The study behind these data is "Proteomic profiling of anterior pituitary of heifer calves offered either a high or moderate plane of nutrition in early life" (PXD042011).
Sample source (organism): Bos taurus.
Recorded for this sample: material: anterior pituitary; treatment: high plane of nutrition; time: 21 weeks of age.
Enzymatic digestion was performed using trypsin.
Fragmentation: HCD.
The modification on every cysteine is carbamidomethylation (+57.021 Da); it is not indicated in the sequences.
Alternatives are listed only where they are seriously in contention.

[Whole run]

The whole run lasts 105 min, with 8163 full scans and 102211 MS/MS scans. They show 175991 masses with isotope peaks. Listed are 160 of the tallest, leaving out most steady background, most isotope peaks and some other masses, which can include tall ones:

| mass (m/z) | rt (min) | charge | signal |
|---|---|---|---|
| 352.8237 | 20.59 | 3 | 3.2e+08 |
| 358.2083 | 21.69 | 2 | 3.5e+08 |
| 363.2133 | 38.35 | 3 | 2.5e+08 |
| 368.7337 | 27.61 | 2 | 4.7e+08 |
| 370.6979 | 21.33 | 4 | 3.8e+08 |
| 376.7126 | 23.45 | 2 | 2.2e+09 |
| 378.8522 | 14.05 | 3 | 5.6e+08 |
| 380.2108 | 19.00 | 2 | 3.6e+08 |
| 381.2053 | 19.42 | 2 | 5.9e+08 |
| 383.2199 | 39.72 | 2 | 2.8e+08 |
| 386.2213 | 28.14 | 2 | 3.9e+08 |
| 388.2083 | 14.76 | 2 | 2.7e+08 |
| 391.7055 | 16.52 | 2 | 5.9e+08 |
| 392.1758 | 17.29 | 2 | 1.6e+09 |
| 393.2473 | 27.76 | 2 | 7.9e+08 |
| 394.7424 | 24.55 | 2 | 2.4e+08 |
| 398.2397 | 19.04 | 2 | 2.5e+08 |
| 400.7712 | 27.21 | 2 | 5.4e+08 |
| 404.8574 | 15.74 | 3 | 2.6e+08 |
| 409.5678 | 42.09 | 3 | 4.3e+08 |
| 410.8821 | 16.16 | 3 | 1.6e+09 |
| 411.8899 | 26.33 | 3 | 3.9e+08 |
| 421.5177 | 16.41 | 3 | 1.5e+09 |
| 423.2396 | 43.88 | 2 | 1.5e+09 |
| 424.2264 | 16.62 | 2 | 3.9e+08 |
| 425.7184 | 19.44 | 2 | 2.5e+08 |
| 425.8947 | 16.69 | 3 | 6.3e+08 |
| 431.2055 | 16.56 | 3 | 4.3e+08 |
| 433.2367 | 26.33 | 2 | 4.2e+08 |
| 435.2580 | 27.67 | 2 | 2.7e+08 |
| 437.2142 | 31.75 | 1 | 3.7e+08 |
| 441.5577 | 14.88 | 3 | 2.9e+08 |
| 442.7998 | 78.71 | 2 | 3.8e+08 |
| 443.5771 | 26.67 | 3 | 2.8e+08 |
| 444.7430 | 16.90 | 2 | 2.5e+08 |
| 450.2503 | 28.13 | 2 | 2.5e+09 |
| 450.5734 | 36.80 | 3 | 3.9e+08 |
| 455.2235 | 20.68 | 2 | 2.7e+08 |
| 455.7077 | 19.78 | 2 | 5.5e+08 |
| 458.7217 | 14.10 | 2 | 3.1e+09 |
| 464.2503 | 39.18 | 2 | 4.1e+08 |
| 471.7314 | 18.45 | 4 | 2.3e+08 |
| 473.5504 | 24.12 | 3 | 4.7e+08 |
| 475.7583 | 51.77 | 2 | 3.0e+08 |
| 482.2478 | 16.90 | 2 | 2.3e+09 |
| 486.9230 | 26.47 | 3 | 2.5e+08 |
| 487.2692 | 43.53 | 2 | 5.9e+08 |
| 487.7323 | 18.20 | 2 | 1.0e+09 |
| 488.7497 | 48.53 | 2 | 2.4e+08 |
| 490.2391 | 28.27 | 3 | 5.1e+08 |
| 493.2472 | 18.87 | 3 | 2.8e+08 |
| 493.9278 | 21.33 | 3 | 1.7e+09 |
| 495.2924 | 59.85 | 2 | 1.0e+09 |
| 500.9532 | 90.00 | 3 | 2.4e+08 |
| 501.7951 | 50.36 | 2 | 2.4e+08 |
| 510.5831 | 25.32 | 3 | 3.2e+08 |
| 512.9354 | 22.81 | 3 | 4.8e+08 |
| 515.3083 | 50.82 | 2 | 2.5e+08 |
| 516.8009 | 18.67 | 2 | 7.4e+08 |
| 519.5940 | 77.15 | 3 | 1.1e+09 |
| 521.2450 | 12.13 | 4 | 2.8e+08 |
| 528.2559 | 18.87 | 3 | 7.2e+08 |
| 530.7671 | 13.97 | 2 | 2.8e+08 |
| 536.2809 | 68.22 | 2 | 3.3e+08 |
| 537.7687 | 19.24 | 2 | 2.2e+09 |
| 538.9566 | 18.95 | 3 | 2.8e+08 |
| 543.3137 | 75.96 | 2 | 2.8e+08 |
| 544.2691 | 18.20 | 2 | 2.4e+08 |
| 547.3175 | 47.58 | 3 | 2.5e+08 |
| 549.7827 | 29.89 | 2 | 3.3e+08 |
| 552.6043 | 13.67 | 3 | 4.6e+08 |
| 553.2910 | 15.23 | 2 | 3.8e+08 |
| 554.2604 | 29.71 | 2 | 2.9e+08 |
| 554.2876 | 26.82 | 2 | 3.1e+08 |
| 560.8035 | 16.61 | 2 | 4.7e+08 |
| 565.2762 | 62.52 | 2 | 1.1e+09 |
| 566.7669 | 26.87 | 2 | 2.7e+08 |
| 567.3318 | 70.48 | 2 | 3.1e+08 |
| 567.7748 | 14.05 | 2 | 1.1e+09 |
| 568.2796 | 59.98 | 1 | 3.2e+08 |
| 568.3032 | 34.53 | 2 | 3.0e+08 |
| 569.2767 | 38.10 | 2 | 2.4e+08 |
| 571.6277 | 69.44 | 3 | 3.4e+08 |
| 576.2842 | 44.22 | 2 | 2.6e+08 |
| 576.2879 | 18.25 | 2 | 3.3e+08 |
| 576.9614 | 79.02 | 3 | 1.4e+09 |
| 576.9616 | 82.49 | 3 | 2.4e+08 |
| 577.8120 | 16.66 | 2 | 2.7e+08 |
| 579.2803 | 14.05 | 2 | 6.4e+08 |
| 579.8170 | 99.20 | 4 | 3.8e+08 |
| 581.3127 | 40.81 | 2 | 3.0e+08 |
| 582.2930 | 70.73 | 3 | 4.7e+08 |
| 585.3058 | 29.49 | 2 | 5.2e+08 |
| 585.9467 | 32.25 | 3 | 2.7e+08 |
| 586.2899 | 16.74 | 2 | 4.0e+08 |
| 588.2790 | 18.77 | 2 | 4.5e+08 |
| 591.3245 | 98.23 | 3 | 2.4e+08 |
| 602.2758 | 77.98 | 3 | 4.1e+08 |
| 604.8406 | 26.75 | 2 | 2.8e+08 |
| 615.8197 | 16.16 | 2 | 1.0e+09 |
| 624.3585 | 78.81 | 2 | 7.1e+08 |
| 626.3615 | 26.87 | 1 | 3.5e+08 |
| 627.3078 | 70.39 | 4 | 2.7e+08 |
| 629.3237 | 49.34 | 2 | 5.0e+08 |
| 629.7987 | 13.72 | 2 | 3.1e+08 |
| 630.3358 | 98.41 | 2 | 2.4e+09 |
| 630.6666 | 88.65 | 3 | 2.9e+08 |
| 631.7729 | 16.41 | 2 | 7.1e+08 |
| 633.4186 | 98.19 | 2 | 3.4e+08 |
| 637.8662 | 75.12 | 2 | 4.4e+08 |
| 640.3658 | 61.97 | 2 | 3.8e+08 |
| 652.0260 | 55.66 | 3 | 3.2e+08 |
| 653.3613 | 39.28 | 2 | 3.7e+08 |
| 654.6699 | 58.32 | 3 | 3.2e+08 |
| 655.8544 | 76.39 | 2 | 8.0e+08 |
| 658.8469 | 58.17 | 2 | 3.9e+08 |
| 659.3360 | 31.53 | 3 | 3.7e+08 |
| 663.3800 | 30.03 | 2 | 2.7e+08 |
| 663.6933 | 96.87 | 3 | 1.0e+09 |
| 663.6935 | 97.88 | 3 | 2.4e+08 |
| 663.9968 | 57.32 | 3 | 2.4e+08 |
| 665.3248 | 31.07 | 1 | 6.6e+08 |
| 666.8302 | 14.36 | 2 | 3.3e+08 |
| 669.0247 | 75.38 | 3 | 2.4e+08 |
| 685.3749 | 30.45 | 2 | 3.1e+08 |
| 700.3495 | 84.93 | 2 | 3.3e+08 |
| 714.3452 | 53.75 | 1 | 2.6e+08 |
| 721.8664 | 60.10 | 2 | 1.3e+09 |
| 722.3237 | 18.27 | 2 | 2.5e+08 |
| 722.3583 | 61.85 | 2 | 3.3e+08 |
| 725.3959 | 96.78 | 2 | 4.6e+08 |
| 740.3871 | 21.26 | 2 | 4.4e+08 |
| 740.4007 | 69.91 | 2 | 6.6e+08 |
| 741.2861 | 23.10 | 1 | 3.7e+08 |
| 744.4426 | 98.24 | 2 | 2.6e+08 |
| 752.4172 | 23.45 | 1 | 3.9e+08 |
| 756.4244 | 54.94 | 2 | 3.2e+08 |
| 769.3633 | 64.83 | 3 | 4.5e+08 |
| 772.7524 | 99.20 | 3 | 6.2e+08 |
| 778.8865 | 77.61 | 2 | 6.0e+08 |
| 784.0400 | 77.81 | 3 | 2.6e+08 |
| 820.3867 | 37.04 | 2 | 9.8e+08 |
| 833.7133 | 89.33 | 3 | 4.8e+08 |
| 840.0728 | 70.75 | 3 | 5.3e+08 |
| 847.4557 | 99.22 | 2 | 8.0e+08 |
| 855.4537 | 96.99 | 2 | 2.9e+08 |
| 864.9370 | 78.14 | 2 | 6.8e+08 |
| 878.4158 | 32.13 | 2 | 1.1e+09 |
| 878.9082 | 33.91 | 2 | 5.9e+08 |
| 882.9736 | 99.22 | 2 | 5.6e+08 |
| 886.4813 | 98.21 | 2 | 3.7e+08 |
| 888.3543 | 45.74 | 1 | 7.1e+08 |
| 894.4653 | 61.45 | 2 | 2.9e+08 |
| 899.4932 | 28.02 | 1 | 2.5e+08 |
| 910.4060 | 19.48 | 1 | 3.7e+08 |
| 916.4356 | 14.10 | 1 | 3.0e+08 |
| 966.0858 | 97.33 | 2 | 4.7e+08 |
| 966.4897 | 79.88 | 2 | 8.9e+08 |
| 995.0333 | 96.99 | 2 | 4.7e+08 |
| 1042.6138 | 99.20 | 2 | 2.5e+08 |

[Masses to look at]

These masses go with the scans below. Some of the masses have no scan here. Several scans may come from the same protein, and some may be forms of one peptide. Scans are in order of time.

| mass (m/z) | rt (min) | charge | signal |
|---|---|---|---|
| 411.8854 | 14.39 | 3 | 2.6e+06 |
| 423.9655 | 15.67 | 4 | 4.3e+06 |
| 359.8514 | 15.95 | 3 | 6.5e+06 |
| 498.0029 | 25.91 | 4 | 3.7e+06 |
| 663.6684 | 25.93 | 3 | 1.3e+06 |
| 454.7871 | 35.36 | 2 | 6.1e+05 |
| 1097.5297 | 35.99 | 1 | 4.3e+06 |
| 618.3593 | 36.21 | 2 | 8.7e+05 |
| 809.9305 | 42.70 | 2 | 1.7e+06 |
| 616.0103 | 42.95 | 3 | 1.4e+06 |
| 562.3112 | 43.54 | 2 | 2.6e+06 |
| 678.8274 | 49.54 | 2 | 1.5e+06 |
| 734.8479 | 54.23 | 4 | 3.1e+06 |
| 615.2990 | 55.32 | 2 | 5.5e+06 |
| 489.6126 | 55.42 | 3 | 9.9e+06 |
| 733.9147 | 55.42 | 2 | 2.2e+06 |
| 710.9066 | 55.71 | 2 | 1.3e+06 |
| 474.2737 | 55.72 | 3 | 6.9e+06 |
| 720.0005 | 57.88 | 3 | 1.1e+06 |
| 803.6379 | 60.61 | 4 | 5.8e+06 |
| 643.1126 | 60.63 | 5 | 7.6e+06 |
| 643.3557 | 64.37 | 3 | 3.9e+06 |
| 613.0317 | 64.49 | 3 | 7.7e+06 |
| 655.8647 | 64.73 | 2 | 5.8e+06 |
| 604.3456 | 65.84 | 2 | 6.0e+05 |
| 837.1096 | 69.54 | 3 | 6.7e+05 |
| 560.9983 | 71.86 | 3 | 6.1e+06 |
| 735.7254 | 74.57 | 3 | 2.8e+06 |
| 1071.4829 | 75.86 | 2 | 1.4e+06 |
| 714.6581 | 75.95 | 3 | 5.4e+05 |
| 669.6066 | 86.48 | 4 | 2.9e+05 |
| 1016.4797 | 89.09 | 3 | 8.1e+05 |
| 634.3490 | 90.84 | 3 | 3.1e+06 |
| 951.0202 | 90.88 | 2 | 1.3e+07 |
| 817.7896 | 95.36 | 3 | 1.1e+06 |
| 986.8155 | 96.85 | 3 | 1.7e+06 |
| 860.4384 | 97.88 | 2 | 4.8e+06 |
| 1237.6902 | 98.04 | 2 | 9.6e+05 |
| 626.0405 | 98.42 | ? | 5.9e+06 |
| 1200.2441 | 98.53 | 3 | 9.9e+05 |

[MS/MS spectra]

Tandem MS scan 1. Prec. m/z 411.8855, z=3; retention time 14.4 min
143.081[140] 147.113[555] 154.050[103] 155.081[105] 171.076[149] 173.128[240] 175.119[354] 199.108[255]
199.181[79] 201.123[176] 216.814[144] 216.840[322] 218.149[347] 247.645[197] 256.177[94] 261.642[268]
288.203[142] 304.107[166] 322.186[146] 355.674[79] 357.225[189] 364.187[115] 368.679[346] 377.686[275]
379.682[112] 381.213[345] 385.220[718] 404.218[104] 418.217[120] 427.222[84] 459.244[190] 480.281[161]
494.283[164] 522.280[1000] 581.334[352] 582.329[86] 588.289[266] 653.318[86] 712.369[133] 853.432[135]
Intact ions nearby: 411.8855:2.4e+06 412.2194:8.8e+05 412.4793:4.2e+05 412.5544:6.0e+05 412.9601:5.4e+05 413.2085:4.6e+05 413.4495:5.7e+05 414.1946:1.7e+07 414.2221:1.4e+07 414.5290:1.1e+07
Matched peaks: 147.113 y1 +K; 218.149 y2 +A; 381.213 y3 +Y; 480.281 y4 +V; 581.334 y5 +T; 712.369 y6 +M; 256.177 b2 +RV; 385.220 b3 +E; 522.280 b4 +H; 261.642 b4 2+; 653.318 b5 +M; 377.686 b6 2+ +T; 853.432 b7 +V; 427.222 b7 2+; 201.123 y2-NH3; 364.187 y3-NH3; 368.679 b6-H2O 2+; 418.217 b7-H2O 2+; 357.225 a3; 494.283 a4
Match: RVEHMTVYAK, almost certain, 99%
From: Glycerophosphocholine choline phosphodiesterase ENPP6 (ENPP6, F1N5C8)

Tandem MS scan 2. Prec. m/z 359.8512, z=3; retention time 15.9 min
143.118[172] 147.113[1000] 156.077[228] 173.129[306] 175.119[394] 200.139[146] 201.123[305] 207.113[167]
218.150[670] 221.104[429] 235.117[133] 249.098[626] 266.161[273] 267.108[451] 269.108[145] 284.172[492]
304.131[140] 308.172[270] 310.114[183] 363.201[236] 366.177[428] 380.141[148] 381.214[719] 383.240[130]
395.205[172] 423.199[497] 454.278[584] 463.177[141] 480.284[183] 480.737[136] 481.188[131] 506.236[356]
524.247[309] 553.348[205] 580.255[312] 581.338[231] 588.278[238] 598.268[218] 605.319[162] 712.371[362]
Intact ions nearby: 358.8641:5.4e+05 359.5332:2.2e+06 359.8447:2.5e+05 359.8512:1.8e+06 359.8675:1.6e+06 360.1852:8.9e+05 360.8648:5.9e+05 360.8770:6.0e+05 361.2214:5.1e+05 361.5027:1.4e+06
Relative to scan 1, this peptide measures about 156.10 Da lighter. Shared peaks include that scan's y1, y2, y3, y4, y5 and y6. Moved by the same mass: scan 1's b4 to 366.177 (b3 here).
Matched peaks: 147.113 y1 +K; 218.150 y2 +A; 381.214 y3 +Y; 480.284 y4 +V; 581.338 y5 +T; 712.371 y6 +M; 366.177 b3 +VEH; 598.268 b5 +MT; 200.139 y2-H2O; 363.201 y3-H2O; 480.737 y8-H2O 2+; 580.255 b5-H2O; 201.123 a2
Match: VEHMTVYAK, almost certain, 99%
From: Glycerophosphocholine choline phosphodiesterase ENPP6 (ENPP6, F1N5C8)
Another precursor seems to contribute: HDGITVAVHK, 3+, precursor 359.53. Ions: 284.172 y2; 310.114 b3; 383.240 y3; 423.199 b4; 454.278 y4; 524.247 b5; 553.348 y5

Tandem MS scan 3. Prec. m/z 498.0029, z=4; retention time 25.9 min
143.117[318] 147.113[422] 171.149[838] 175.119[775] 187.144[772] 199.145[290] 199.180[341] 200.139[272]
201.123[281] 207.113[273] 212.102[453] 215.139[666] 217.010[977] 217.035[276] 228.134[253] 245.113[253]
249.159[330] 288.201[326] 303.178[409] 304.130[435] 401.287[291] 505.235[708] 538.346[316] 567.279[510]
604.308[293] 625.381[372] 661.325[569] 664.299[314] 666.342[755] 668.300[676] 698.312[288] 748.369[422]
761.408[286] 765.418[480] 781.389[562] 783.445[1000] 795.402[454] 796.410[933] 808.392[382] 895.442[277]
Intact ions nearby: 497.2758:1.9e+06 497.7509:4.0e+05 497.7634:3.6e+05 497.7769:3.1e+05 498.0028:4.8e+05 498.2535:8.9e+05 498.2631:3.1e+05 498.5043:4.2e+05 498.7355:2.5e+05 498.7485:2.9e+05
Matched peaks: 175.119 y1 +R; 288.201 y2 +L; 401.287 y3 +L; 538.346 y4 +H; 625.381 y5 +S; 783.445 y7 +GT; 664.299 b6
Match: AGSRYENSNNLGTSHLLR, highly likely, 90%
From: Cytochrome b-c1 complex subunit 2, mitochondrial (UQCRC2, P23004)

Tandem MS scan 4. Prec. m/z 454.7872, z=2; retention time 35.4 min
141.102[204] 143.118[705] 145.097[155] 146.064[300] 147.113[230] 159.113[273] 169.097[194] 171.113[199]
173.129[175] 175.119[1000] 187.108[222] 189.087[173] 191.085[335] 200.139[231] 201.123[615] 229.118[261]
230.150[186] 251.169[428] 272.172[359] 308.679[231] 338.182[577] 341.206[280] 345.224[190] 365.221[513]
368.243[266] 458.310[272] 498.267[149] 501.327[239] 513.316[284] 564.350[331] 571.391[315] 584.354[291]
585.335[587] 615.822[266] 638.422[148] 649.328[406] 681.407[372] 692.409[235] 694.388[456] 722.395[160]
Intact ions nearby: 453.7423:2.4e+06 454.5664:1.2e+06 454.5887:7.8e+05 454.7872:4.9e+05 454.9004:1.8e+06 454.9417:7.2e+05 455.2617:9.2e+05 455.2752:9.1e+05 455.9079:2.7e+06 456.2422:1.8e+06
Matched peaks: 175.119 y1 +R; 345.224 y3 +VA; 458.310 y4 +L; 571.391 y5 +I; 201.123 b2 +SI; 338.182 b3 +H; 564.350 b5 +IL; 173.129 a2
Match: SIHILVAR, almost certain, 98%
From: G protein-coupled receptor 55 (GPR55, A0AAA9SNQ9)

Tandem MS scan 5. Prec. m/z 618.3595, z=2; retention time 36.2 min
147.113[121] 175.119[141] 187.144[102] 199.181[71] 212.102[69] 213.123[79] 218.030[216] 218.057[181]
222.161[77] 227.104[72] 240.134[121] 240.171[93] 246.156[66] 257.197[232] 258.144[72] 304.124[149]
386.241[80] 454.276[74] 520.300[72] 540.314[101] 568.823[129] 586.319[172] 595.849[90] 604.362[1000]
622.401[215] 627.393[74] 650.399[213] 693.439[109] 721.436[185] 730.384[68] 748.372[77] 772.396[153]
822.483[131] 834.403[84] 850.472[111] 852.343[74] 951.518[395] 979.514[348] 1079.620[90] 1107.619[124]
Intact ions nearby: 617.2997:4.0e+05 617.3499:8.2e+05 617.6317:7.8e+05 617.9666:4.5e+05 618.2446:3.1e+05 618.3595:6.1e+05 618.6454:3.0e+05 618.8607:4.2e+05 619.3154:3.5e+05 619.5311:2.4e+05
Matched peaks: 175.119 y1 +R; 979.514 y9; 1107.619 y10 +K; 257.197 b2 +KK; 240.171 b2-NH3
Match: KKVYVGGLESR, about even, 55%
From: Cyclic AMP-responsive element-binding protein 3 (CREB3, Q8SQ19), if the peptide is right

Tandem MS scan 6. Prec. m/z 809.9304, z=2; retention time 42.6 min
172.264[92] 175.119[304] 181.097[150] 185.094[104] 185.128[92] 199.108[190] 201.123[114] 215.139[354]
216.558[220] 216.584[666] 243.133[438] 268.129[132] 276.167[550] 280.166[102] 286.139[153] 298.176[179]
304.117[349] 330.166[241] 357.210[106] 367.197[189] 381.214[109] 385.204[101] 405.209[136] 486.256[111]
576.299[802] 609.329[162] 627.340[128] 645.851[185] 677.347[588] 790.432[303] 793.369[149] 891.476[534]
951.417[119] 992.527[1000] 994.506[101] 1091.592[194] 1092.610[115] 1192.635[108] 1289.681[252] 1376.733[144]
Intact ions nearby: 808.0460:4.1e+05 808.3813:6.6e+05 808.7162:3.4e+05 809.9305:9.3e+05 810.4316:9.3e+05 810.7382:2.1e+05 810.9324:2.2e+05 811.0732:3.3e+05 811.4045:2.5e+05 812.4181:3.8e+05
Matched peaks: 576.299 y6; 677.347 y7 +T; 790.432 y8 +L; 891.476 y9 +T; 992.527 y10 +T; 1091.592 y11 +V; 1192.635 y12 +T; 1289.681 y13 +P; 1376.733 y14 +S; 243.133 b2 +LE; 330.166 b3 +S; 627.340 b6 +PTV; 609.329 b6-H2O; 215.139 a2; 181.097 internal PT-H2O; 185.094 internal SP; 199.108 internal PT; 201.123 internal TV; 268.129 internal SPT-H2O; 280.166 internal PTV-H2O; 286.139 internal SPT; 298.176 internal PTV
Match: LESPTVTTLTPTSSGK, almost certain, 99%
From: Pyrroline-5-carboxylate reductase 2 (PYCR2, Q17QJ7)

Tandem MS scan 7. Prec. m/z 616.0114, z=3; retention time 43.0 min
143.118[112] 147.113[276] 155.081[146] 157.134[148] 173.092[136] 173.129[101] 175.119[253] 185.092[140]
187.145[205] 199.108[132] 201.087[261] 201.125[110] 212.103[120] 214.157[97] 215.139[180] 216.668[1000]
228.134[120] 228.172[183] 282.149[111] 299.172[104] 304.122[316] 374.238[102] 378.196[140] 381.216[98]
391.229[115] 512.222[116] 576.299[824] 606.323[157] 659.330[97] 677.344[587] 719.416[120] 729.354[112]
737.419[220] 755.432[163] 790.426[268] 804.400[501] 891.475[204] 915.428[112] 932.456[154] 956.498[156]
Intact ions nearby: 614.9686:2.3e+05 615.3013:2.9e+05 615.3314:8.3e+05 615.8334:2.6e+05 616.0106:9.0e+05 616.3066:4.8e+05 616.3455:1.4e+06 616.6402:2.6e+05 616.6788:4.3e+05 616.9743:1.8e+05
Compared with scan 6, this peptide measures about 227.17 Da heavier. The peaks in common include that scan's y6, y7, y8 and y9.
Matched peaks: 147.113 y1 +K; 378.196 y4 +SSG; 576.299 y6 +PT; 677.344 y7 +T; 790.426 y8 +L; 891.475 y9 +T; 228.172 b2 +VK; 755.432 b7; 659.330 y7-H2O; 737.419 b7-H2O
Match: VKLESPTVTTLTPTSSGK, highly likely, 90%
From: Pyrroline-5-carboxylate reductase 2 (PYCR2, Q17QJ7)

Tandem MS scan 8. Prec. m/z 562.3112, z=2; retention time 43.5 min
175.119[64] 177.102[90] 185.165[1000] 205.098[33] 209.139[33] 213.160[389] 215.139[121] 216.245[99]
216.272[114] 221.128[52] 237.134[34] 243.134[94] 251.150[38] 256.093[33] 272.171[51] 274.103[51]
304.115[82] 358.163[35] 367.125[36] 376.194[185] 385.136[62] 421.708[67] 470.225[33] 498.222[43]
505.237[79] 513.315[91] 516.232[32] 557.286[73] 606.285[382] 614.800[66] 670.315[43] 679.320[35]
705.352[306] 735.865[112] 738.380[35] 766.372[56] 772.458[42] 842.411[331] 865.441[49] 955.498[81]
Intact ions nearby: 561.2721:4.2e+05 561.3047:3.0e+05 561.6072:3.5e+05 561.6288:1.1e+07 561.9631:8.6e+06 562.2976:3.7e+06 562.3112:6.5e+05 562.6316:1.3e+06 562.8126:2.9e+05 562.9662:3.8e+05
Matched peaks: 772.458 y7; 205.098 b2 +GF; 177.102 a2
Match: GFFGLETKPK, about even, 60%
From: KIAA0513 (KIAA0513, E1BGF1), if the peptide is right

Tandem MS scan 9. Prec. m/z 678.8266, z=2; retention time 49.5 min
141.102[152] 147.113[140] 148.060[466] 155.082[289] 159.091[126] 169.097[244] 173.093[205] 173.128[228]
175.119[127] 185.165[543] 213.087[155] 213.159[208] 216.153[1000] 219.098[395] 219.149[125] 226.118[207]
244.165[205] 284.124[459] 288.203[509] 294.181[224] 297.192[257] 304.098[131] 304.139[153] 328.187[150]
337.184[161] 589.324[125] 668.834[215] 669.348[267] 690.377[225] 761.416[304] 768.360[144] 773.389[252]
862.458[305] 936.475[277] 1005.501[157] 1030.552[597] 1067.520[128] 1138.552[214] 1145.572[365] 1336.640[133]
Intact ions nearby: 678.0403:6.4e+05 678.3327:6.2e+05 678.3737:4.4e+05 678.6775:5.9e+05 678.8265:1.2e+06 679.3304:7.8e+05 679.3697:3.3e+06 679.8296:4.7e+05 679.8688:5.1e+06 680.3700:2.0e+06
Matched peaks: 148.060 y1 +E; 219.098 y2 +A; 936.475 b8; 1067.520 b9 +M; 1138.552 b10 +A
Match: LLSDHIEQMAAE, highly likely, 90%
From: KIAA0513 (KIAA0513, E1BGF1)
Another precursor seems to contribute: VIDPATATSVDLR, 2+, precursor 679.37. Ions: 175.119 y1; 213.159 b2; 288.203 y2; 328.187 b3; 690.377 y6; 761.416 y7; 862.458 y8; 1030.552 y10; 1145.572 y11

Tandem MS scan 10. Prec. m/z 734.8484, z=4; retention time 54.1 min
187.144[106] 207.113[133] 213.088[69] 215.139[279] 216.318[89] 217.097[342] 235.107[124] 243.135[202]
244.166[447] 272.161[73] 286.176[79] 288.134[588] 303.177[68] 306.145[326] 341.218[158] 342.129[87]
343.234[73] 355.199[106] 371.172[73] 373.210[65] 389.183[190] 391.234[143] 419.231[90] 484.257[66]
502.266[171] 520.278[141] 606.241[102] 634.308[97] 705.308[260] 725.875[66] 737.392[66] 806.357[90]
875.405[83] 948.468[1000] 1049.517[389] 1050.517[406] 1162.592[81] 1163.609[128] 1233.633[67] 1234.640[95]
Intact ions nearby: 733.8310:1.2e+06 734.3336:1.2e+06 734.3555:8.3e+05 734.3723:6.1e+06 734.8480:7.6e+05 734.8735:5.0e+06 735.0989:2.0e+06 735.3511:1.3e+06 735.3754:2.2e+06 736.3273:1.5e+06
Matched peaks: 244.166 y2 +PK; 341.218 y3 +P; 634.308 y11 2+; 243.135 b2 +LE; 875.405 b16-NH3 2+; 215.139 a2; 286.176 a3
Match: LEAPDADELPRAEFDPGQDTYQHPPK, about even, 60%
From: Aconitate hydratase, mitochondrial (ACO2, P20004), if the peptide is right

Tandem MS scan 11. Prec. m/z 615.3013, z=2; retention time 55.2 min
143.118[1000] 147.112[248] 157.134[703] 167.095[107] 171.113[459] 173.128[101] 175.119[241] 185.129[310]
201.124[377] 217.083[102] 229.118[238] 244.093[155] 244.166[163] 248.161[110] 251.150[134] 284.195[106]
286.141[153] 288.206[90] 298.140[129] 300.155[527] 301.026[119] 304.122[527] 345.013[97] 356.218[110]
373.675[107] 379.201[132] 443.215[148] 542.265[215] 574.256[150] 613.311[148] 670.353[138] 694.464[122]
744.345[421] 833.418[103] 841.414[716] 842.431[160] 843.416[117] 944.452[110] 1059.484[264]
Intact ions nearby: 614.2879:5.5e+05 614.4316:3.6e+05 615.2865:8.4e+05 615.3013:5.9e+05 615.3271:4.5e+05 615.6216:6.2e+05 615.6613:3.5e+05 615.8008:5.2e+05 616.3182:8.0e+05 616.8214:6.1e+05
Matched peaks: 147.112 y1 +K; 248.161 y2 +T; 379.201 y3 +M; 542.265 y4 +Y; 613.311 y5 +A; 744.345 y6 +M; 843.416 y7 +V; 944.452 y8 +T; 1059.484 y9 +D; 171.113 b2 +AV; 286.141 b3 +D; 143.118 a2
Match: AVDTVMAYMTK, almost certain, 99%
From: Glycerophosphocholine choline phosphodiesterase ENPP6 (ENPP6, F1N5C8)

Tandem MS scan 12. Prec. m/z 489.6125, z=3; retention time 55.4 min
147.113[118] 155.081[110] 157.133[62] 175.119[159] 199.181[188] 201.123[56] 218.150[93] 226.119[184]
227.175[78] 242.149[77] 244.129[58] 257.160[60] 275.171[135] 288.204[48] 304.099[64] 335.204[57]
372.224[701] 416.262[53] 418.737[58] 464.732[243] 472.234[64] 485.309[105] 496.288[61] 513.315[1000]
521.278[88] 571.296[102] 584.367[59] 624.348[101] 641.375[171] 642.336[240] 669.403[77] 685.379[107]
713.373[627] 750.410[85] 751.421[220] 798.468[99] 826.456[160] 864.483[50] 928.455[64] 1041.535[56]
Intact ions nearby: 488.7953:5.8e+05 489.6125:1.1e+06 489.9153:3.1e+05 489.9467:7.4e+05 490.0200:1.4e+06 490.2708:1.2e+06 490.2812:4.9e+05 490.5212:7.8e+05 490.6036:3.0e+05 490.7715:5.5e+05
Matched peaks: 175.119 y1 +R; 288.204 y2 +L; 416.262 y3 +Q; 513.315 y4 +P; 257.160 y4 2+; 641.375 y5 +Q; 472.234 b3 +RWE; 571.296 b4 +V; 642.336 b5 +A; 713.373 b6 +A; 826.456 b7 +L; 496.288 y4-NH3; 624.348 y5-NH3; 685.379 a6; 226.119 internal QP; 242.149 internal LQ
Match: RWEVAALQPQLR, almost certain, 99%
From: Cytochrome b-c1 complex subunit 2, mitochondrial (UQCRC2, P23004)

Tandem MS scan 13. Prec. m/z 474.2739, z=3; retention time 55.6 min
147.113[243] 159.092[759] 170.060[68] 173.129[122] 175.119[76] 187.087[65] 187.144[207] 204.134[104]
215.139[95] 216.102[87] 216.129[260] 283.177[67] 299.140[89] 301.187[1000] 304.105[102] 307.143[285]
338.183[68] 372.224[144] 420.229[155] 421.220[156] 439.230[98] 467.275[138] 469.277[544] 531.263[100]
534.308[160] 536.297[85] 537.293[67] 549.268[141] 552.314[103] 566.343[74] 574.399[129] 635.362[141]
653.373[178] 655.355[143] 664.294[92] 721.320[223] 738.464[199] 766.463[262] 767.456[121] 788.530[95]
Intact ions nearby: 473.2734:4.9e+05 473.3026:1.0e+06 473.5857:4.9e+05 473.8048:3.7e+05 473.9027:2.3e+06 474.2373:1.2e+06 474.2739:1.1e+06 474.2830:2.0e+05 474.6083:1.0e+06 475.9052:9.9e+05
Matched peaks: 147.113 y1 +K; 204.134 y2 +G; 301.187 y3 +P; 372.224 y4 +A; 469.277 y5 +P; 655.355 y6 +W; 467.275 b5; 566.343 b6 +V; 653.373 b7 +S; 766.463 b8 +L; 283.177 y3-H2O; 635.362 b7-H2O; 738.464 a8; 159.092 imm W
Match: GRGPVVSLWPAPGK, almost certain, 99%
From: Glycerophosphocholine choline phosphodiesterase ENPP6 (ENPP6, F1N5C8)
Another precursor seems to contribute: SLHTLFGDELCK, 3+, precursor 473.90. Ions: 307.143 y2; 338.183 b3; 420.229 y3; 439.230 b4; 549.268 y4; 552.314 b5; 664.294 y5; 721.320 y6

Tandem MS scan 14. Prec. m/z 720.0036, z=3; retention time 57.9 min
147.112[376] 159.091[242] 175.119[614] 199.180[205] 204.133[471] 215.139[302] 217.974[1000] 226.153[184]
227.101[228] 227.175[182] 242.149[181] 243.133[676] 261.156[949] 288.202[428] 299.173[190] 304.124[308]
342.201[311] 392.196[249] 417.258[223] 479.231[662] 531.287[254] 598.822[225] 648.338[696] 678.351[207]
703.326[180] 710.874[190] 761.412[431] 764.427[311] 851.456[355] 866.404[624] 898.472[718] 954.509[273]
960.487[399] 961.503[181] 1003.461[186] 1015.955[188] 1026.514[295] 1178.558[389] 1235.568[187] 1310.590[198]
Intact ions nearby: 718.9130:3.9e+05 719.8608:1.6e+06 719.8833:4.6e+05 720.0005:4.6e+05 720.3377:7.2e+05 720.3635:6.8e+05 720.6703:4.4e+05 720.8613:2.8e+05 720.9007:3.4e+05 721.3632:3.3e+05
Matched peaks: 175.119 y1 +R; 288.202 y2 +L; 531.287 y4 +NE; 866.404 y7 +GYD; 1003.461 y8 +H; 226.153 b2 +KP; 159.091 imm W
Match: KPEGWQWGWHGYDNELR, highly likely, 90%
From: Glycerophosphocholine choline phosphodiesterase ENPP6 (ENPP6, F1N5C8)

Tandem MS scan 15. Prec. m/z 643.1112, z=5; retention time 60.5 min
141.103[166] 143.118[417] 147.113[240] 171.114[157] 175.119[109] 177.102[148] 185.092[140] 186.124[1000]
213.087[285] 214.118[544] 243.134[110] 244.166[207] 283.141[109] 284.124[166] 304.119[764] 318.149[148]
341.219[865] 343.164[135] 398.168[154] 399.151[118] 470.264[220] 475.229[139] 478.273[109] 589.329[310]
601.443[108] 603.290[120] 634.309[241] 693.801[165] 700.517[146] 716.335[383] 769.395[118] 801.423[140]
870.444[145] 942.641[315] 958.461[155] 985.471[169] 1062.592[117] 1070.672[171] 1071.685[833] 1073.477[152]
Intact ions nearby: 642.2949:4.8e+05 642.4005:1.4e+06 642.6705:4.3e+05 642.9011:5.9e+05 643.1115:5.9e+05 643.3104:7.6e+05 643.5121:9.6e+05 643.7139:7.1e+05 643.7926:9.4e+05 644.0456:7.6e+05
Matched peaks: 147.113 y1 +K; 244.166 y2 +P; 341.219 y3 +P; 171.114 y3 2+; 478.273 y4 +H; 769.395 y6 +YQ; 870.444 y7 +T; 985.471 y8 +D; 634.309 y11 2+ +PGQ; 589.329 b5; 801.423 b7 +PD; 186.124 b3-H2O 2+; 283.141 internal PGQ; 284.124 internal APD; 398.168 internal DPGQ; 399.151 internal PDAD; 716.335 internal PRAEFD
Match: FKLEAPDADELPRAEFDPGQDTYQHPPK, highly likely, 90%
From: Aconitate hydratase, mitochondrial (ACO2, P20004)

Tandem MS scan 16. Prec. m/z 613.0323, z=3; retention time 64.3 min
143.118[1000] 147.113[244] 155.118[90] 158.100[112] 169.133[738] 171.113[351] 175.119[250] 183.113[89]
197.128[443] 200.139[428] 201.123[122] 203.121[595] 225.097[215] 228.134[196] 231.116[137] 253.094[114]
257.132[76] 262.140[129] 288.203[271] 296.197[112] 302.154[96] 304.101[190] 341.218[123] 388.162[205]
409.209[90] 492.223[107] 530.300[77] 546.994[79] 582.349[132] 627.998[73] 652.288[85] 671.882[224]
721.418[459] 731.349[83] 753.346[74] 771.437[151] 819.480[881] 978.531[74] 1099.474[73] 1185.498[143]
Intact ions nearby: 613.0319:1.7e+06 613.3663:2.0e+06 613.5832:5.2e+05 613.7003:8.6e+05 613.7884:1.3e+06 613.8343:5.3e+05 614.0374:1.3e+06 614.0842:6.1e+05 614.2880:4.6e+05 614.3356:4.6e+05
Matched peaks: 175.119 y1 +R; 582.349 y5; 671.882 y13 2+; 721.418 y14 2+ +V; 819.480 y16 2+ +PV; 200.139 b2 +AK; 183.113 b2-NH3; 296.197 internal PVV; 530.300 internal PVVSF
Match: AKPVVSFIAGLTAPPGRR, highly likely, 90%
From: Succinate--CoA ligase [ADP/GDP-forming] subunit alpha, mitochondrial (SUCLG1, Q58DR8)

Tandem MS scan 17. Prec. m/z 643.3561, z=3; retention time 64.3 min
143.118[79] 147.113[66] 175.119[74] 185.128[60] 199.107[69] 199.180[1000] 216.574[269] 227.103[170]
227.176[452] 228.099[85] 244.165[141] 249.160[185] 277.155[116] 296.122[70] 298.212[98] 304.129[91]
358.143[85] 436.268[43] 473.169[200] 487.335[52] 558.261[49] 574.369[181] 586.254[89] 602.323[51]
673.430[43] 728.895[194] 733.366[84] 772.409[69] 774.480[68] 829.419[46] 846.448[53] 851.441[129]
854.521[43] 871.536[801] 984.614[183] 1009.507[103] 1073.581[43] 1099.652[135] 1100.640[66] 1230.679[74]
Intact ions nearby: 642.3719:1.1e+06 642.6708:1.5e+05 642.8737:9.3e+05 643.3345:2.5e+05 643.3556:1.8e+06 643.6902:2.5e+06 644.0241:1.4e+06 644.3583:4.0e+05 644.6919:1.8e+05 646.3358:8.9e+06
Matched peaks: 147.113 y1 +K; 487.335 y4 +ALR; 574.369 y5 +S; 673.430 y6 +V; 774.480 y7 +T; 871.536 y8 +P; 436.268 y8 2+; 984.614 y9 +L; 1099.652 y10 +D; 1230.679 y11 +M; 728.895 y13 2+ +PE; 772.409 y14 2+ +S; 851.441 y16 2+ +AS; 227.176 b2 +II; 298.212 b3 +A; 829.419 b8; 854.521 y8-NH3; 199.180 a2; 185.128 internal IA; 199.107 internal PT; 227.103 internal PE; 358.143 internal PEM; 473.169 internal PEMD; 586.254 internal PEMDL
Match: IIASSPEMDLPTVSALRK, almost certain, 99%
From: Pyrroline-5-carboxylate reductase 2 (PYCR2, Q17QJ7)

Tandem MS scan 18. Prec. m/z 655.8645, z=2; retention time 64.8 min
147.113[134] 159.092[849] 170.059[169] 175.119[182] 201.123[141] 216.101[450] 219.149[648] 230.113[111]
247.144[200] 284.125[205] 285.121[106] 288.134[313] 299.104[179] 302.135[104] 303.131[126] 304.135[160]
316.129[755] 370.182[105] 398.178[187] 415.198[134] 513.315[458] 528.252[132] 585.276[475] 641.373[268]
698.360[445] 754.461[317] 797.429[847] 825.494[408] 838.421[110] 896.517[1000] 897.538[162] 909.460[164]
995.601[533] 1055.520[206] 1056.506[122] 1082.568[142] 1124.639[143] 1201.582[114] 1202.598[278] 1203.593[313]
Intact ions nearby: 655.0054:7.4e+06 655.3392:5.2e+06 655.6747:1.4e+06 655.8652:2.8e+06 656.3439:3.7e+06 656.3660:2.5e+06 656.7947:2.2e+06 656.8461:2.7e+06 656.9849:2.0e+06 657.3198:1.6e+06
Compared with scan 12, this peptide measures about 156.10 Da lighter. Shared peaks include scan 12's y1, y4 and y5. Shifted by that mass: that scan's b3 to 316.129 (b2 here), b4 to 415.198 (b3 here).
Matched peaks: 175.119 y1 +R; 513.315 y4 +PQL; 641.373 y5 +Q; 754.461 y6 +L; 825.494 y7 +A; 995.601 y9 +VA; 1124.639 y10 +E; 316.129 b2 +WE; 415.198 b3 +V; 288.134 a2; 159.092 imm W
Match: WEVAALQPQLR, almost certain, 99%
From: Cytochrome b-c1 complex subunit 2, mitochondrial (UQCRC2, P23004)

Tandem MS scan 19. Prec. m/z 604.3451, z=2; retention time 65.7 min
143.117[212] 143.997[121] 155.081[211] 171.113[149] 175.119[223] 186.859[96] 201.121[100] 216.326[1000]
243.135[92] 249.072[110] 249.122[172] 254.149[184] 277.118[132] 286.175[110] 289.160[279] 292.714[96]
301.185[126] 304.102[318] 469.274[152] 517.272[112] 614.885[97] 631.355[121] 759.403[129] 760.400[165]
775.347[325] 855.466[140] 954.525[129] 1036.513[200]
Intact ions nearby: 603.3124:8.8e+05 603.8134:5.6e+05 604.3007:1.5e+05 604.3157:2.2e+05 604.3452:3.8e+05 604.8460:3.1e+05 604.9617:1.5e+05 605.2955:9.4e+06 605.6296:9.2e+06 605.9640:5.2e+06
Compared with scan 13, this peptide measures about 213.12 Da lighter. The peaks in common include scan 13's y3 and y5. Shifted by that mass: scan 13's b5 to 254.149 (b3 here).
Matched peaks: 301.185 y3 +PGK; 469.274 y5 +PA; 855.466 y8 +SLW; 954.525 y9 +V; 155.081 b2 +GP; 254.149 b3 +V
Match: GPVVSLWPAPGK, highly likely, 90%
From: Glycerophosphocholine choline phosphodiesterase ENPP6 (ENPP6, F1N5C8)

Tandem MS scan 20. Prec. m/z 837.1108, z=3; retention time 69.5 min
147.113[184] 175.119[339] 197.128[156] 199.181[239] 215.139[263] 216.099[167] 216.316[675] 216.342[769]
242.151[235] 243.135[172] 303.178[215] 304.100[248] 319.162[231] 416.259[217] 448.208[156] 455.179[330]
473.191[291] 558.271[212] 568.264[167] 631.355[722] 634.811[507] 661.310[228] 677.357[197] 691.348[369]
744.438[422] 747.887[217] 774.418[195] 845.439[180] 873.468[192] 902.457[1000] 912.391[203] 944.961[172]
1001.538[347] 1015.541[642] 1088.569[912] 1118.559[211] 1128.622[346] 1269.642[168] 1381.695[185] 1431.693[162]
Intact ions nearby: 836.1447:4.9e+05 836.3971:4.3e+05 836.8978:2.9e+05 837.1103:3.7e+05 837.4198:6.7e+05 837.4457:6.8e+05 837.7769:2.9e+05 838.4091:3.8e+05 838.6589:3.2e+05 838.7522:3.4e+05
Matched peaks: 147.113 y1 +K; 319.162 y3 +N[+0.9840]G; 448.208 y4 +E; 661.310 y6 +NV; 845.439 y8 +AI; 902.457 y9 +G; 1015.541 y10 +I; 1128.622 y11 +L; 634.811 b11 2+; 1381.695 b12 +L; 691.348 b12 2+; 747.887 b13 2+ +L; 242.151 internal IGA
Match: FRGHLDNISNNLLIGAINVEN[+0.9840]GK, more likely than not, 80%
From: Aconitate hydratase, mitochondrial (ACO2, P20004), if the peptide is right

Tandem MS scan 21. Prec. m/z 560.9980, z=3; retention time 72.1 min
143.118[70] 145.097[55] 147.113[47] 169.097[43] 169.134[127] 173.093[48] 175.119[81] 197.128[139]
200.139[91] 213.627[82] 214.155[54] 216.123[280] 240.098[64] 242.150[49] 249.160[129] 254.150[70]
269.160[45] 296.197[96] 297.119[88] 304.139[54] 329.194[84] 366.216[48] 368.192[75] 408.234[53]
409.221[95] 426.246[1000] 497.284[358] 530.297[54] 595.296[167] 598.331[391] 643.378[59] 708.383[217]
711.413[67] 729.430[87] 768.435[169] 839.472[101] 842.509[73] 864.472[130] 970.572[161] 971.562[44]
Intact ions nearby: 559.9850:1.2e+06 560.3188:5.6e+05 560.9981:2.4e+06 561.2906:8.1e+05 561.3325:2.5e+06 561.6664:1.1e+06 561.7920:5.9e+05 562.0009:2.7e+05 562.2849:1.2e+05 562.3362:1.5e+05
Against scan 16, the neutral mass is about 156.10 Da lighter. Recurring here: scan 16's b2 and y1. Moved by the same mass: scan 16's y5 to 426.246 (y4 here).
Matched peaks: 175.119 y1 +R; 329.194 y3 +PG; 426.246 y4 +P; 213.627 y4 2+; 497.284 y5 +A; 598.331 y6 +T; 711.413 y7 +L; 768.435 y8 +G; 839.472 y9 +A; 200.139 b2 +AK; 729.430 b7; 842.509 b8 +I; 970.572 b10 +AG; 408.234 y4-H2O; 409.221 y4-NH3; 145.097 internal TA-CO; 169.097 internal AP; 169.134 internal PV-CO; 173.093 internal TA; 197.128 internal PV; 242.150 internal IAG; 296.197 internal PVV; 530.297 internal PVVSF; 643.378 internal PVVSFI
Match: AKPVVSFIAGLTAPPGR, almost certain, 99%
From: Succinate--CoA ligase [ADP/GDP-forming] subunit alpha, mitochondrial (SUCLG1, Q58DR8)

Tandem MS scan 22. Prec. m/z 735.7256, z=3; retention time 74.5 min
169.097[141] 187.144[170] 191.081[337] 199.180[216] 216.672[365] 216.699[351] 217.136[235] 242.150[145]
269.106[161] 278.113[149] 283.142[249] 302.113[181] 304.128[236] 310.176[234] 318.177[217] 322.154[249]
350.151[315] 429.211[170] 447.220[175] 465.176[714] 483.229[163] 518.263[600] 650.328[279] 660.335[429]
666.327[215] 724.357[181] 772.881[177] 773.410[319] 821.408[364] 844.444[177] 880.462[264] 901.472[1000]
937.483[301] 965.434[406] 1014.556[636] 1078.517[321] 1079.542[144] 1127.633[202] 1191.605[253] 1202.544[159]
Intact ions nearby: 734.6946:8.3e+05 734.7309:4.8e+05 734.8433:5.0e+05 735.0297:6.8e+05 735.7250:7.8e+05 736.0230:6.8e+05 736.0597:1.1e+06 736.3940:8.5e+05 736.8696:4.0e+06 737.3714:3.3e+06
Matched peaks: 318.177 y3 +NGK; 447.220 y4 +E; 660.335 y6 +NV; 773.410 y7 +I; 844.444 y8 +A; 901.472 y9 +G; 1014.556 y10 +I; 1127.633 y11 +L; 650.328 b6; 965.434 b9 +SNN; 483.229 b9 2+; 1078.517 b10 +L; 1191.605 b11 +L; 429.211 y4-H2O; 322.154 y6-NH3 2+; 242.150 internal IGA
Match: GHLDNISNNLLIGAINVENGK, almost certain, 99%
From: Aconitate hydratase, mitochondrial (ACO2, P20004)

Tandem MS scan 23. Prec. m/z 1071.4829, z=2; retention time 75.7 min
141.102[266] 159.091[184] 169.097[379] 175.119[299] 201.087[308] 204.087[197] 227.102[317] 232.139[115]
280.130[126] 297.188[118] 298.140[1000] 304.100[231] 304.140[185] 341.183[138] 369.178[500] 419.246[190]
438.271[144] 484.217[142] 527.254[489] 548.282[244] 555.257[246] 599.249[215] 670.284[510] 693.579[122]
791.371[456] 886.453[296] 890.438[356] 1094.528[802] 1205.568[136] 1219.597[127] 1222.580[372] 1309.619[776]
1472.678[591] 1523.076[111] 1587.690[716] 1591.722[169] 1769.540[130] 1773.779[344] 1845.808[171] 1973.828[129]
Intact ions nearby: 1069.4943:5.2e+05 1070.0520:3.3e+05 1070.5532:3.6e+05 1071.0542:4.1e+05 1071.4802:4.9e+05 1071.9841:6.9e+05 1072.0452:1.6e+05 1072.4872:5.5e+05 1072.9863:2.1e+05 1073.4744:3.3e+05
Matched peaks: 175.119 y1 +R; 419.246 y3 +MI; 548.282 y4 +E; 791.371 y6 +NE; 890.438 y7 +V; 1094.528 y9 +GF; 1222.580 y10 +Q; 1309.619 y11 +S; 1472.678 y12 +Y; 1587.690 y13 +D; 1773.779 y14 +W; 169.097 b2 +AP; 298.140 b3 +E; 369.178 b4 +A; 555.257 b5 +W; 670.284 b6 +D; 1205.568 y10-NH3; 280.130 b3-H2O; 141.102 a2; 341.183 a4; 201.087 internal EA; 227.102 internal PE; 484.217 internal PEAW; 599.249 internal PEAWD; 159.091 imm W
Match: APEAWDYSQGFVNEEMIR, almost certain, 99%
From: NADH-cytochrome b5 reductase 3 (CYB5R3, P07514)

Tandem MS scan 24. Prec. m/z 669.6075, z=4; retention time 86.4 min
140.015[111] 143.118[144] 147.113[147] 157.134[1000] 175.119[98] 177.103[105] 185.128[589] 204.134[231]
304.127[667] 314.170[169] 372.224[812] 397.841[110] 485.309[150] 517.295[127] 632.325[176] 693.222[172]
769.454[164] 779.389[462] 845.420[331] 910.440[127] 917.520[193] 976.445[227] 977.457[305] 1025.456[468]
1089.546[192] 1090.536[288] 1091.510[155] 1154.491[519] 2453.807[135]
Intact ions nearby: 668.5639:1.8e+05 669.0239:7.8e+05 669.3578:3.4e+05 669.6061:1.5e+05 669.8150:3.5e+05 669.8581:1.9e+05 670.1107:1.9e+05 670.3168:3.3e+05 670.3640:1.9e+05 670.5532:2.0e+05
Matched peaks: none
Match: not identified
Part of the spectrum fits: ALEDMFDALEGK, 2+, precursor 669.82. Ions: 147.113 y1; 185.128 b2; 204.134 y2; 314.170 b3; 517.295 y5; 632.325 y6; 779.389 y7; 910.440 y8; 1025.456 y9

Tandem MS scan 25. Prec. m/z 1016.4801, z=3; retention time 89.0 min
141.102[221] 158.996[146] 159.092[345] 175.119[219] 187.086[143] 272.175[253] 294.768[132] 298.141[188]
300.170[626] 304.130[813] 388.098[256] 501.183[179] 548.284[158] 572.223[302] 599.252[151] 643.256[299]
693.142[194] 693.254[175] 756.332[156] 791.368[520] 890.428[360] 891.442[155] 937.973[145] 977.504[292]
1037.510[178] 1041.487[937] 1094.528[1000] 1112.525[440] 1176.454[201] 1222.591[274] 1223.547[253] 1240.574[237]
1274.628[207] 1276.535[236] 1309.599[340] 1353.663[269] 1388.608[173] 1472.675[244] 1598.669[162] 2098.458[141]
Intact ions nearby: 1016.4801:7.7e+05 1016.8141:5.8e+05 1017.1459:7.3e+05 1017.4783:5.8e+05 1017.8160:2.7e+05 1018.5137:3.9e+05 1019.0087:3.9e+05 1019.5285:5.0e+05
Compared with scan 23, the neutral mass is about 905.47 Da heavier. Shared peaks include that scan's y1, y4, y6, y7, y9, y10, y11 and y12. Shifted by that mass: that scan's b4 to 1274.628 (b11 here).
Matched peaks: 175.119 y1 +R; 548.284 y4 +EMI; 791.368 y6 +NE; 890.428 y7 +V; 1037.510 y8 +F; 1094.528 y9 +G; 1222.591 y10 +Q; 1309.599 y11 +S; 1472.675 y12 +Y; 300.170 b2 +LW; 977.504 b8; 1274.628 b11 +PEA; 272.175 a2; 298.141 internal APE; 159.092 imm W
Match: LWYTVDKAPEAWDYSQGFVNEEMIR, almost certain, 99%
From: NADH-cytochrome b5 reductase 3 (CYB5R3, P07514)

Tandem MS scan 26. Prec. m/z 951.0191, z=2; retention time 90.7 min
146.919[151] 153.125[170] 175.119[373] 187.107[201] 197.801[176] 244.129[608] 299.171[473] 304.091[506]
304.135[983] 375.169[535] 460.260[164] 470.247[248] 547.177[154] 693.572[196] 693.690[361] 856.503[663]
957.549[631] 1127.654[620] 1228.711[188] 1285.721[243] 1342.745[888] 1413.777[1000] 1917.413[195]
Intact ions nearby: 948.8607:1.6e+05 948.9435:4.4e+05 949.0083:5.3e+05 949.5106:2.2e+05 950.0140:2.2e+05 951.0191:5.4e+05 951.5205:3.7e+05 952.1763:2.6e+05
Matched peaks: 175.119 y1 +R; 856.503 y7; 957.549 y8 +T; 1127.654 y10 +GI; 1228.711 y11 +T; 1285.721 y12 +G; 1342.745 y13 +G; 1413.777 y14 +A; 187.107 b2 +SV; 244.129 b3 +G; 375.169 b4 +M; 470.247 b5-H2O; 299.171 internal IAGG
Match: SVGMIAGGTGITPMLQVIR, almost certain, 99%
From: NADH-cytochrome b5 reductase 3 (CYB5R3, P07514)

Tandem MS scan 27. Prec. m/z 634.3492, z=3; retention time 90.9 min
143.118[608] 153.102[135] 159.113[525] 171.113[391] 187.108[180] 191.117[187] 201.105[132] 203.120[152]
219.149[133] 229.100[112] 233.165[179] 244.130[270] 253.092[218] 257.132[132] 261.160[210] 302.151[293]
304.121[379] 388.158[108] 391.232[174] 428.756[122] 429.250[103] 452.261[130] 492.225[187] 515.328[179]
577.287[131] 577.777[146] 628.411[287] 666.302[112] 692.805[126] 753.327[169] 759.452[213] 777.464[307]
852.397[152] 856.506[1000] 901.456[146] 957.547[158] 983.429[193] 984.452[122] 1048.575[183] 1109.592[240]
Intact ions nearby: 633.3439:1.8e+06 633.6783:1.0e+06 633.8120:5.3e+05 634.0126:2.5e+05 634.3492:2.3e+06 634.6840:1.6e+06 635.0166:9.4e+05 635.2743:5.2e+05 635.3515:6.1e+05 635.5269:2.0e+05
Same neutral mass as scan 26, at another charge and at about the same time. Shared peaks include scan 26's b2, b3, y7 and y8.
Matched peaks: 515.328 y4; 628.411 y5 +L; 759.452 y6 +M; 856.506 y7 +P; 428.756 y7 2+; 957.547 y8 +T; 187.108 b2 +SV; 244.130 b3 +G; 159.113 a2; 302.151 internal GMI
Match: SVGMIAGGTGITPMLQVIR, highly likely, 90%
From: NADH-cytochrome b5 reductase 3 (CYB5R3, P07514)

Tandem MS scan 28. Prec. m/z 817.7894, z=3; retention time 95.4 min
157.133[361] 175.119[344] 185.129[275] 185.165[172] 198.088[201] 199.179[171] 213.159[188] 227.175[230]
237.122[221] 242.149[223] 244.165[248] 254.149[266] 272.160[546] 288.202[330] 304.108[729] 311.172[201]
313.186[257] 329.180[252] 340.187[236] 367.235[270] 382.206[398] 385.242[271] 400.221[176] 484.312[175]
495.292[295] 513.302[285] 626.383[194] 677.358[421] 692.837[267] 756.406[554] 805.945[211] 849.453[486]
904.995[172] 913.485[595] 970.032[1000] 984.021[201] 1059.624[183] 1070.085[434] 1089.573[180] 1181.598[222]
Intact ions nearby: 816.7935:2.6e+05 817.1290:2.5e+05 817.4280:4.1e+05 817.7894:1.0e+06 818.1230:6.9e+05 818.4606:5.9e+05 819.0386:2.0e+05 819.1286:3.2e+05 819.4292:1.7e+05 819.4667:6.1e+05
Matched peaks: 175.119 y1 +R; 288.202 y2 +L; 756.406 y13 2+; 805.945 y14 2+ +V; 849.453 y15 2+ +S; 913.485 y16 2+ +Q; 970.032 y17 2+ +L; 1070.085 y19 2+ +SL; 185.129 b2 +AL; 313.186 b3 +Q; 400.221 b4 +S; 513.302 b5 +L; 626.383 b6 +L; 904.995 y16-NH3 2+; 382.206 b4-H2O; 495.292 b5-H2O; 157.133 a2; 199.179 internal LL-CO; 227.175 internal LL; 242.149 internal LQ; 311.172 internal LQS-H2O; 329.180 internal LQS
Match: ALQSLLQSVPLSELREQAAELR, highly likely, 90%
From: 26S proteasome non-ATPase regulatory subunit 5 (PSMD5, Q0P5A6)

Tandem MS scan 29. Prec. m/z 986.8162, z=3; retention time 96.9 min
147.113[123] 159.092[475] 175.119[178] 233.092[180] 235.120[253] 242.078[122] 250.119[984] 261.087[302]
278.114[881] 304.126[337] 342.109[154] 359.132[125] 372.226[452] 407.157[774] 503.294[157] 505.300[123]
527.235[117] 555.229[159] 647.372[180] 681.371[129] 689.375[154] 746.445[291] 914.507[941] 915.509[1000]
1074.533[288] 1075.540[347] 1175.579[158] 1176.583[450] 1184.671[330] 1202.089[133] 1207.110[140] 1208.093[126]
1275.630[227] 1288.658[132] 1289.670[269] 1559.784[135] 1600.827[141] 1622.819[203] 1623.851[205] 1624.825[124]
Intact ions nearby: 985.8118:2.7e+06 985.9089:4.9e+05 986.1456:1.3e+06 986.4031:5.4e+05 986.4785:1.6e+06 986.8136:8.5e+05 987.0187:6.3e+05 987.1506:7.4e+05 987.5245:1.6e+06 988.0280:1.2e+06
Matched peaks: 147.113 y1 +K; 505.300 y5; 647.372 y7 +AA; 746.445 y8 +V; 1184.671 y12; 1559.784 y15 +EDM; 1207.110 y22 2+; 359.132 b3 +WGD; 527.235 b5-H2O; 159.092 imm W
Match: WGDSVLFVDLEHEDMPQNVVAATSGLK as its M+1 isotope, highly likely, 90%
From: Large ribosomal subunit protein uL4m (MRPL4, Q32PI6)

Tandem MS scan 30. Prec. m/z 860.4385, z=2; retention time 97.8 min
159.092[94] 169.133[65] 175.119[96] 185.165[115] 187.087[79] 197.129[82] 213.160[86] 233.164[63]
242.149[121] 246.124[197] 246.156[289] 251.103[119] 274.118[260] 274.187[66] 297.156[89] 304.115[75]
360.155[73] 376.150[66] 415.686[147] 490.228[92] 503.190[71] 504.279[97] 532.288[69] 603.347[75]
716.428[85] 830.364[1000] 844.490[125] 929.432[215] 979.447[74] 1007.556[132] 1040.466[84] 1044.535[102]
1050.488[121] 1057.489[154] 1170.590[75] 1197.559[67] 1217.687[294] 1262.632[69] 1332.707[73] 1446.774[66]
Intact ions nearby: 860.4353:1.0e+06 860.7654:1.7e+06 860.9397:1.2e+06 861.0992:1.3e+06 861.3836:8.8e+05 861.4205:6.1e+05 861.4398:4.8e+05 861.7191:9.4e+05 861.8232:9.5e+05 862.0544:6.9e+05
Matched peaks: 175.119 y1 +R; 274.187 y2 +V; 504.279 y4 +TE; 603.347 y5 +V; 716.428 y6 +L; 844.490 y7 +Q; 1007.556 y8 +Y; 1217.687 y10 +PL; 1332.707 y11 +D; 1446.774 y12 +N; 274.118 b2 +SW; 503.190 b4 +ND; 246.124 a2; 159.092 imm W
Match: SWNDPLYQLVTEVR, more likely than not, 75%

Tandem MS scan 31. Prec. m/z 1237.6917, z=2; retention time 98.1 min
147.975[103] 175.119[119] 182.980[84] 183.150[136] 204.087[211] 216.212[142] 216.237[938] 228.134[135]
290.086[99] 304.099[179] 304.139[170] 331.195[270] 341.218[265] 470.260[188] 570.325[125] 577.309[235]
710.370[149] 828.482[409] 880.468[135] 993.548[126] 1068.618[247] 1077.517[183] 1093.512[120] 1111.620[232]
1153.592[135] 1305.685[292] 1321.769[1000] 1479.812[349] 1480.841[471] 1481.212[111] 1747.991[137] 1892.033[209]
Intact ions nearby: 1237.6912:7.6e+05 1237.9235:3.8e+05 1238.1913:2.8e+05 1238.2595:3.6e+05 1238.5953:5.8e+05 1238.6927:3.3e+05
Matched peaks: 331.195 y3 +PSK; 828.482 y8; 1111.620 y11 +PSV; 1321.769 y13 +PL; 1747.991 y17; 1892.033 y19 +SG; 228.134 b2 +NL; 341.218 b3 +L; 470.260 b4 +E; 1153.592 b11; 710.370 b7-NH3
Match: NLLEISGPETVPLPSVPSISLPSK, highly likely, 90%
From: CHMP4B protein (CHMP4B, Q08E32)

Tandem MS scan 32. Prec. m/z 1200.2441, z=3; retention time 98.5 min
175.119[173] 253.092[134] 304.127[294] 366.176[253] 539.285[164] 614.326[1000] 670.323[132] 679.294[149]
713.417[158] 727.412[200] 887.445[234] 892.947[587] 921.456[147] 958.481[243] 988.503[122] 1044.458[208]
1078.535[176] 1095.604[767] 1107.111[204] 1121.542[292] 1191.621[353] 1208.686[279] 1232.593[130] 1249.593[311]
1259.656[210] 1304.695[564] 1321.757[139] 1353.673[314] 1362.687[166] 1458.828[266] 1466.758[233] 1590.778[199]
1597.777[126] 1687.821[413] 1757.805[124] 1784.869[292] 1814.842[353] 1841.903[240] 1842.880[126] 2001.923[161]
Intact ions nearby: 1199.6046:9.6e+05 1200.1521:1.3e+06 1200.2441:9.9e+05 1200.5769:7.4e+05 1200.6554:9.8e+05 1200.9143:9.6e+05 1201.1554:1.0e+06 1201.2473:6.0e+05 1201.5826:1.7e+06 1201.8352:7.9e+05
Matched peaks: 175.119 y1 +R; 614.326 y5; 727.412 y6 +L; 887.445 y7 +C; 958.481 y8 +A; 1121.542 y9 +Y; 1249.593 y10 +Q; 1362.687 y11 +I; 1590.778 y13 +PM; 1687.821 y14 +P; 1784.869 y15 +P; 892.947 y15 2+; 1841.903 y16 +G; 921.456 y16 2+; 2001.923 y17 +C; 253.092 b2 +DH; 366.176 b3 +L; 1044.458 b9; 1353.673 b12 +PLV; 1466.758 b13 +L; 1597.777 b14 +M; 1757.805 b15 +C; 1814.842 b16 +G; 1232.593 y10-NH3; 679.294 internal PPPEEE
Match: DHLPPPEEEPLVLMCGPPPMIQYACLPNLDR, almost certain, 99%
From: NADH-cytochrome b5 reductase 3 (CYB5R3, P07514)
Another precursor seems to contribute: ADPAALMASLHLLPSPTPNLEIK, 2+, precursor 1200.15. Ions: 539.285 b6; 670.323 b7; 713.417 y6; 1078.535 b11; 1095.604 y10; 1191.621 b12; 1208.686 y11; 1304.695 b13; 1458.828 y13

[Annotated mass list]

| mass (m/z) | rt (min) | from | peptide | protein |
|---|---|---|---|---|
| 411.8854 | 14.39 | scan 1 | RVEHMTVYAK | ENPP6 |
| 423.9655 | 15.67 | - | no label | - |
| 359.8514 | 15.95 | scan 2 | VEHMTVYAK | ENPP6 |
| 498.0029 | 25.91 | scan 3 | AGSRYENSNNLGTSHLLR | UQCRC2 |
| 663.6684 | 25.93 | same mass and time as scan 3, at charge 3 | AGSRYENSNNLGTSHLLR | UQCRC2 |
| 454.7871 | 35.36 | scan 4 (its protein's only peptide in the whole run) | SIHILVAR | GPR55 (rests on one peptide) |
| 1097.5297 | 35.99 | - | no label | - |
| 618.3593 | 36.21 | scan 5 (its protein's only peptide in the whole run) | KKVYVGGLESR (uncertain) | CREB3, if the peptide is right (rests on one peptide) |
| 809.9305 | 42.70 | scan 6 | LESPTVTTLTPTSSGK | PYCR2 |
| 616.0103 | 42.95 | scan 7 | VKLESPTVTTLTPTSSGK | PYCR2 |
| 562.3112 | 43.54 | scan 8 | GFFGLETKPK (uncertain) | KIAA0513 (E1BGF1), if the peptide is right |
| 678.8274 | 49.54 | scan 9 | LLSDHIEQMAAE | KIAA0513 (E1BGF1) |
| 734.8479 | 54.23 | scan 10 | LEAPDADELPRAEFDPGQDTYQHPPK (uncertain) | ACO2, if the peptide is right |
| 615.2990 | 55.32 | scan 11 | AVDTVMAYMTK | ENPP6 |
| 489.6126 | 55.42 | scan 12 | RWEVAALQPQLR | UQCRC2 |
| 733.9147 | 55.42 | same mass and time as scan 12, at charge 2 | RWEVAALQPQLR | UQCRC2 |
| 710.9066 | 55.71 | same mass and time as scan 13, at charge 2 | GRGPVVSLWPAPGK | ENPP6 |
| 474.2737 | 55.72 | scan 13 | GRGPVVSLWPAPGK | ENPP6 |
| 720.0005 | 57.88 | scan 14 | KPEGWQWGWHGYDNELR | ENPP6 |
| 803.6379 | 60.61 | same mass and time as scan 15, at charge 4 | FKLEAPDADELPRAEFDPGQDTYQHPPK | ACO2 |
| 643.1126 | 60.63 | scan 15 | FKLEAPDADELPRAEFDPGQDTYQHPPK | ACO2 |
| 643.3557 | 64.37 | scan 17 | IIASSPEMDLPTVSALRK | PYCR2 |
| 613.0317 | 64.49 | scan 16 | AKPVVSFIAGLTAPPGRR | SUCLG1 |
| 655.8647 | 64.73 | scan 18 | WEVAALQPQLR | UQCRC2 |
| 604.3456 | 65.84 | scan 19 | GPVVSLWPAPGK | ENPP6 |
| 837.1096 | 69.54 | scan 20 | FRGHLDNISNNLLIGAINVEN[+0.9840]GK (uncertain) | ACO2, if the peptide is right |
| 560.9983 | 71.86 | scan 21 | AKPVVSFIAGLTAPPGR | SUCLG1 |
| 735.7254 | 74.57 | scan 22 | GHLDNISNNLLIGAINVENGK | ACO2 |
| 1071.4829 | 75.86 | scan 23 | APEAWDYSQGFVNEEMIR | CYB5R3 |
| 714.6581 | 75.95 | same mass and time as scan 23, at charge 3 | APEAWDYSQGFVNEEMIR | CYB5R3 |
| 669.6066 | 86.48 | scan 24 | no label | - |
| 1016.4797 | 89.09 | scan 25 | LWYTVDKAPEAWDYSQGFVNEEMIR | CYB5R3 |
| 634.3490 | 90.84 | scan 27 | SVGMIAGGTGITPMLQVIR | CYB5R3 |
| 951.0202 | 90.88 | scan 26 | SVGMIAGGTGITPMLQVIR | CYB5R3 |
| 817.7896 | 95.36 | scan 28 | ALQSLLQSVPLSELREQAAELR | PSMD5 |
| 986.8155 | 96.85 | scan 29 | WGDSVLFVDLEHEDMPQNVVAATSGLK as its M+1 isotope | MRPL4 |
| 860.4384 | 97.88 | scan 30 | SWNDPLYQLVTEVR (uncertain) | - |
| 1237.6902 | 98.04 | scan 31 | NLLEISGPETVPLPSVPSISLPSK | CHMP4B |
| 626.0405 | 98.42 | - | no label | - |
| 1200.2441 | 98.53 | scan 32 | DHLPPPEEEPLVLMCGPPPMIQYACLPNLDR | CYB5R3 |

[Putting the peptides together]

- Scans 1, 2, 11, 13, 14 and 19: 6 peptides of Glycerophosphocholine choline phosphodiesterase ENPP6 (ENPP6, F1N5C8). These scans cover residues 212-222, 269-282, 292-301 and 347-363 of its 445 residues.
- Scans 3, 12 and 18: 3 peptides of Cytochrome b-c1 complex subunit 2, mitochondrial (UQCRC2, P23004). These scans cover residues 67-84 and 148-159 of its 453 residues.
- Scans 6, 7 and 17: 3 peptides of Pyrroline-5-carboxylate reductase 2 (PYCR2, Q17QJ7). These scans cover residues 30-47 and 290-307 of its 320 residues.
- Scans 15 and 22: 2 peptides of Aconitate hydratase, mitochondrial (ACO2, P20004). These scans cover residues 522-549 and 608-628 of its 780 residues. Scans 10 and 20 may belong here too.
- Scans 16 and 21: 2 peptides of Succinate--CoA ligase [ADP/GDP-forming] subunit alpha, mitochondrial (SUCLG1, Q58DR8). These scans cover residues 279-296 of its 346 residues.
- Scans 23, 25, 26, 27 and 32: 4 peptides of NADH-cytochrome b5 reductase 3 (CYB5R3, P07514). These scans cover residues 174-192 and 235-290 of its 301 residues.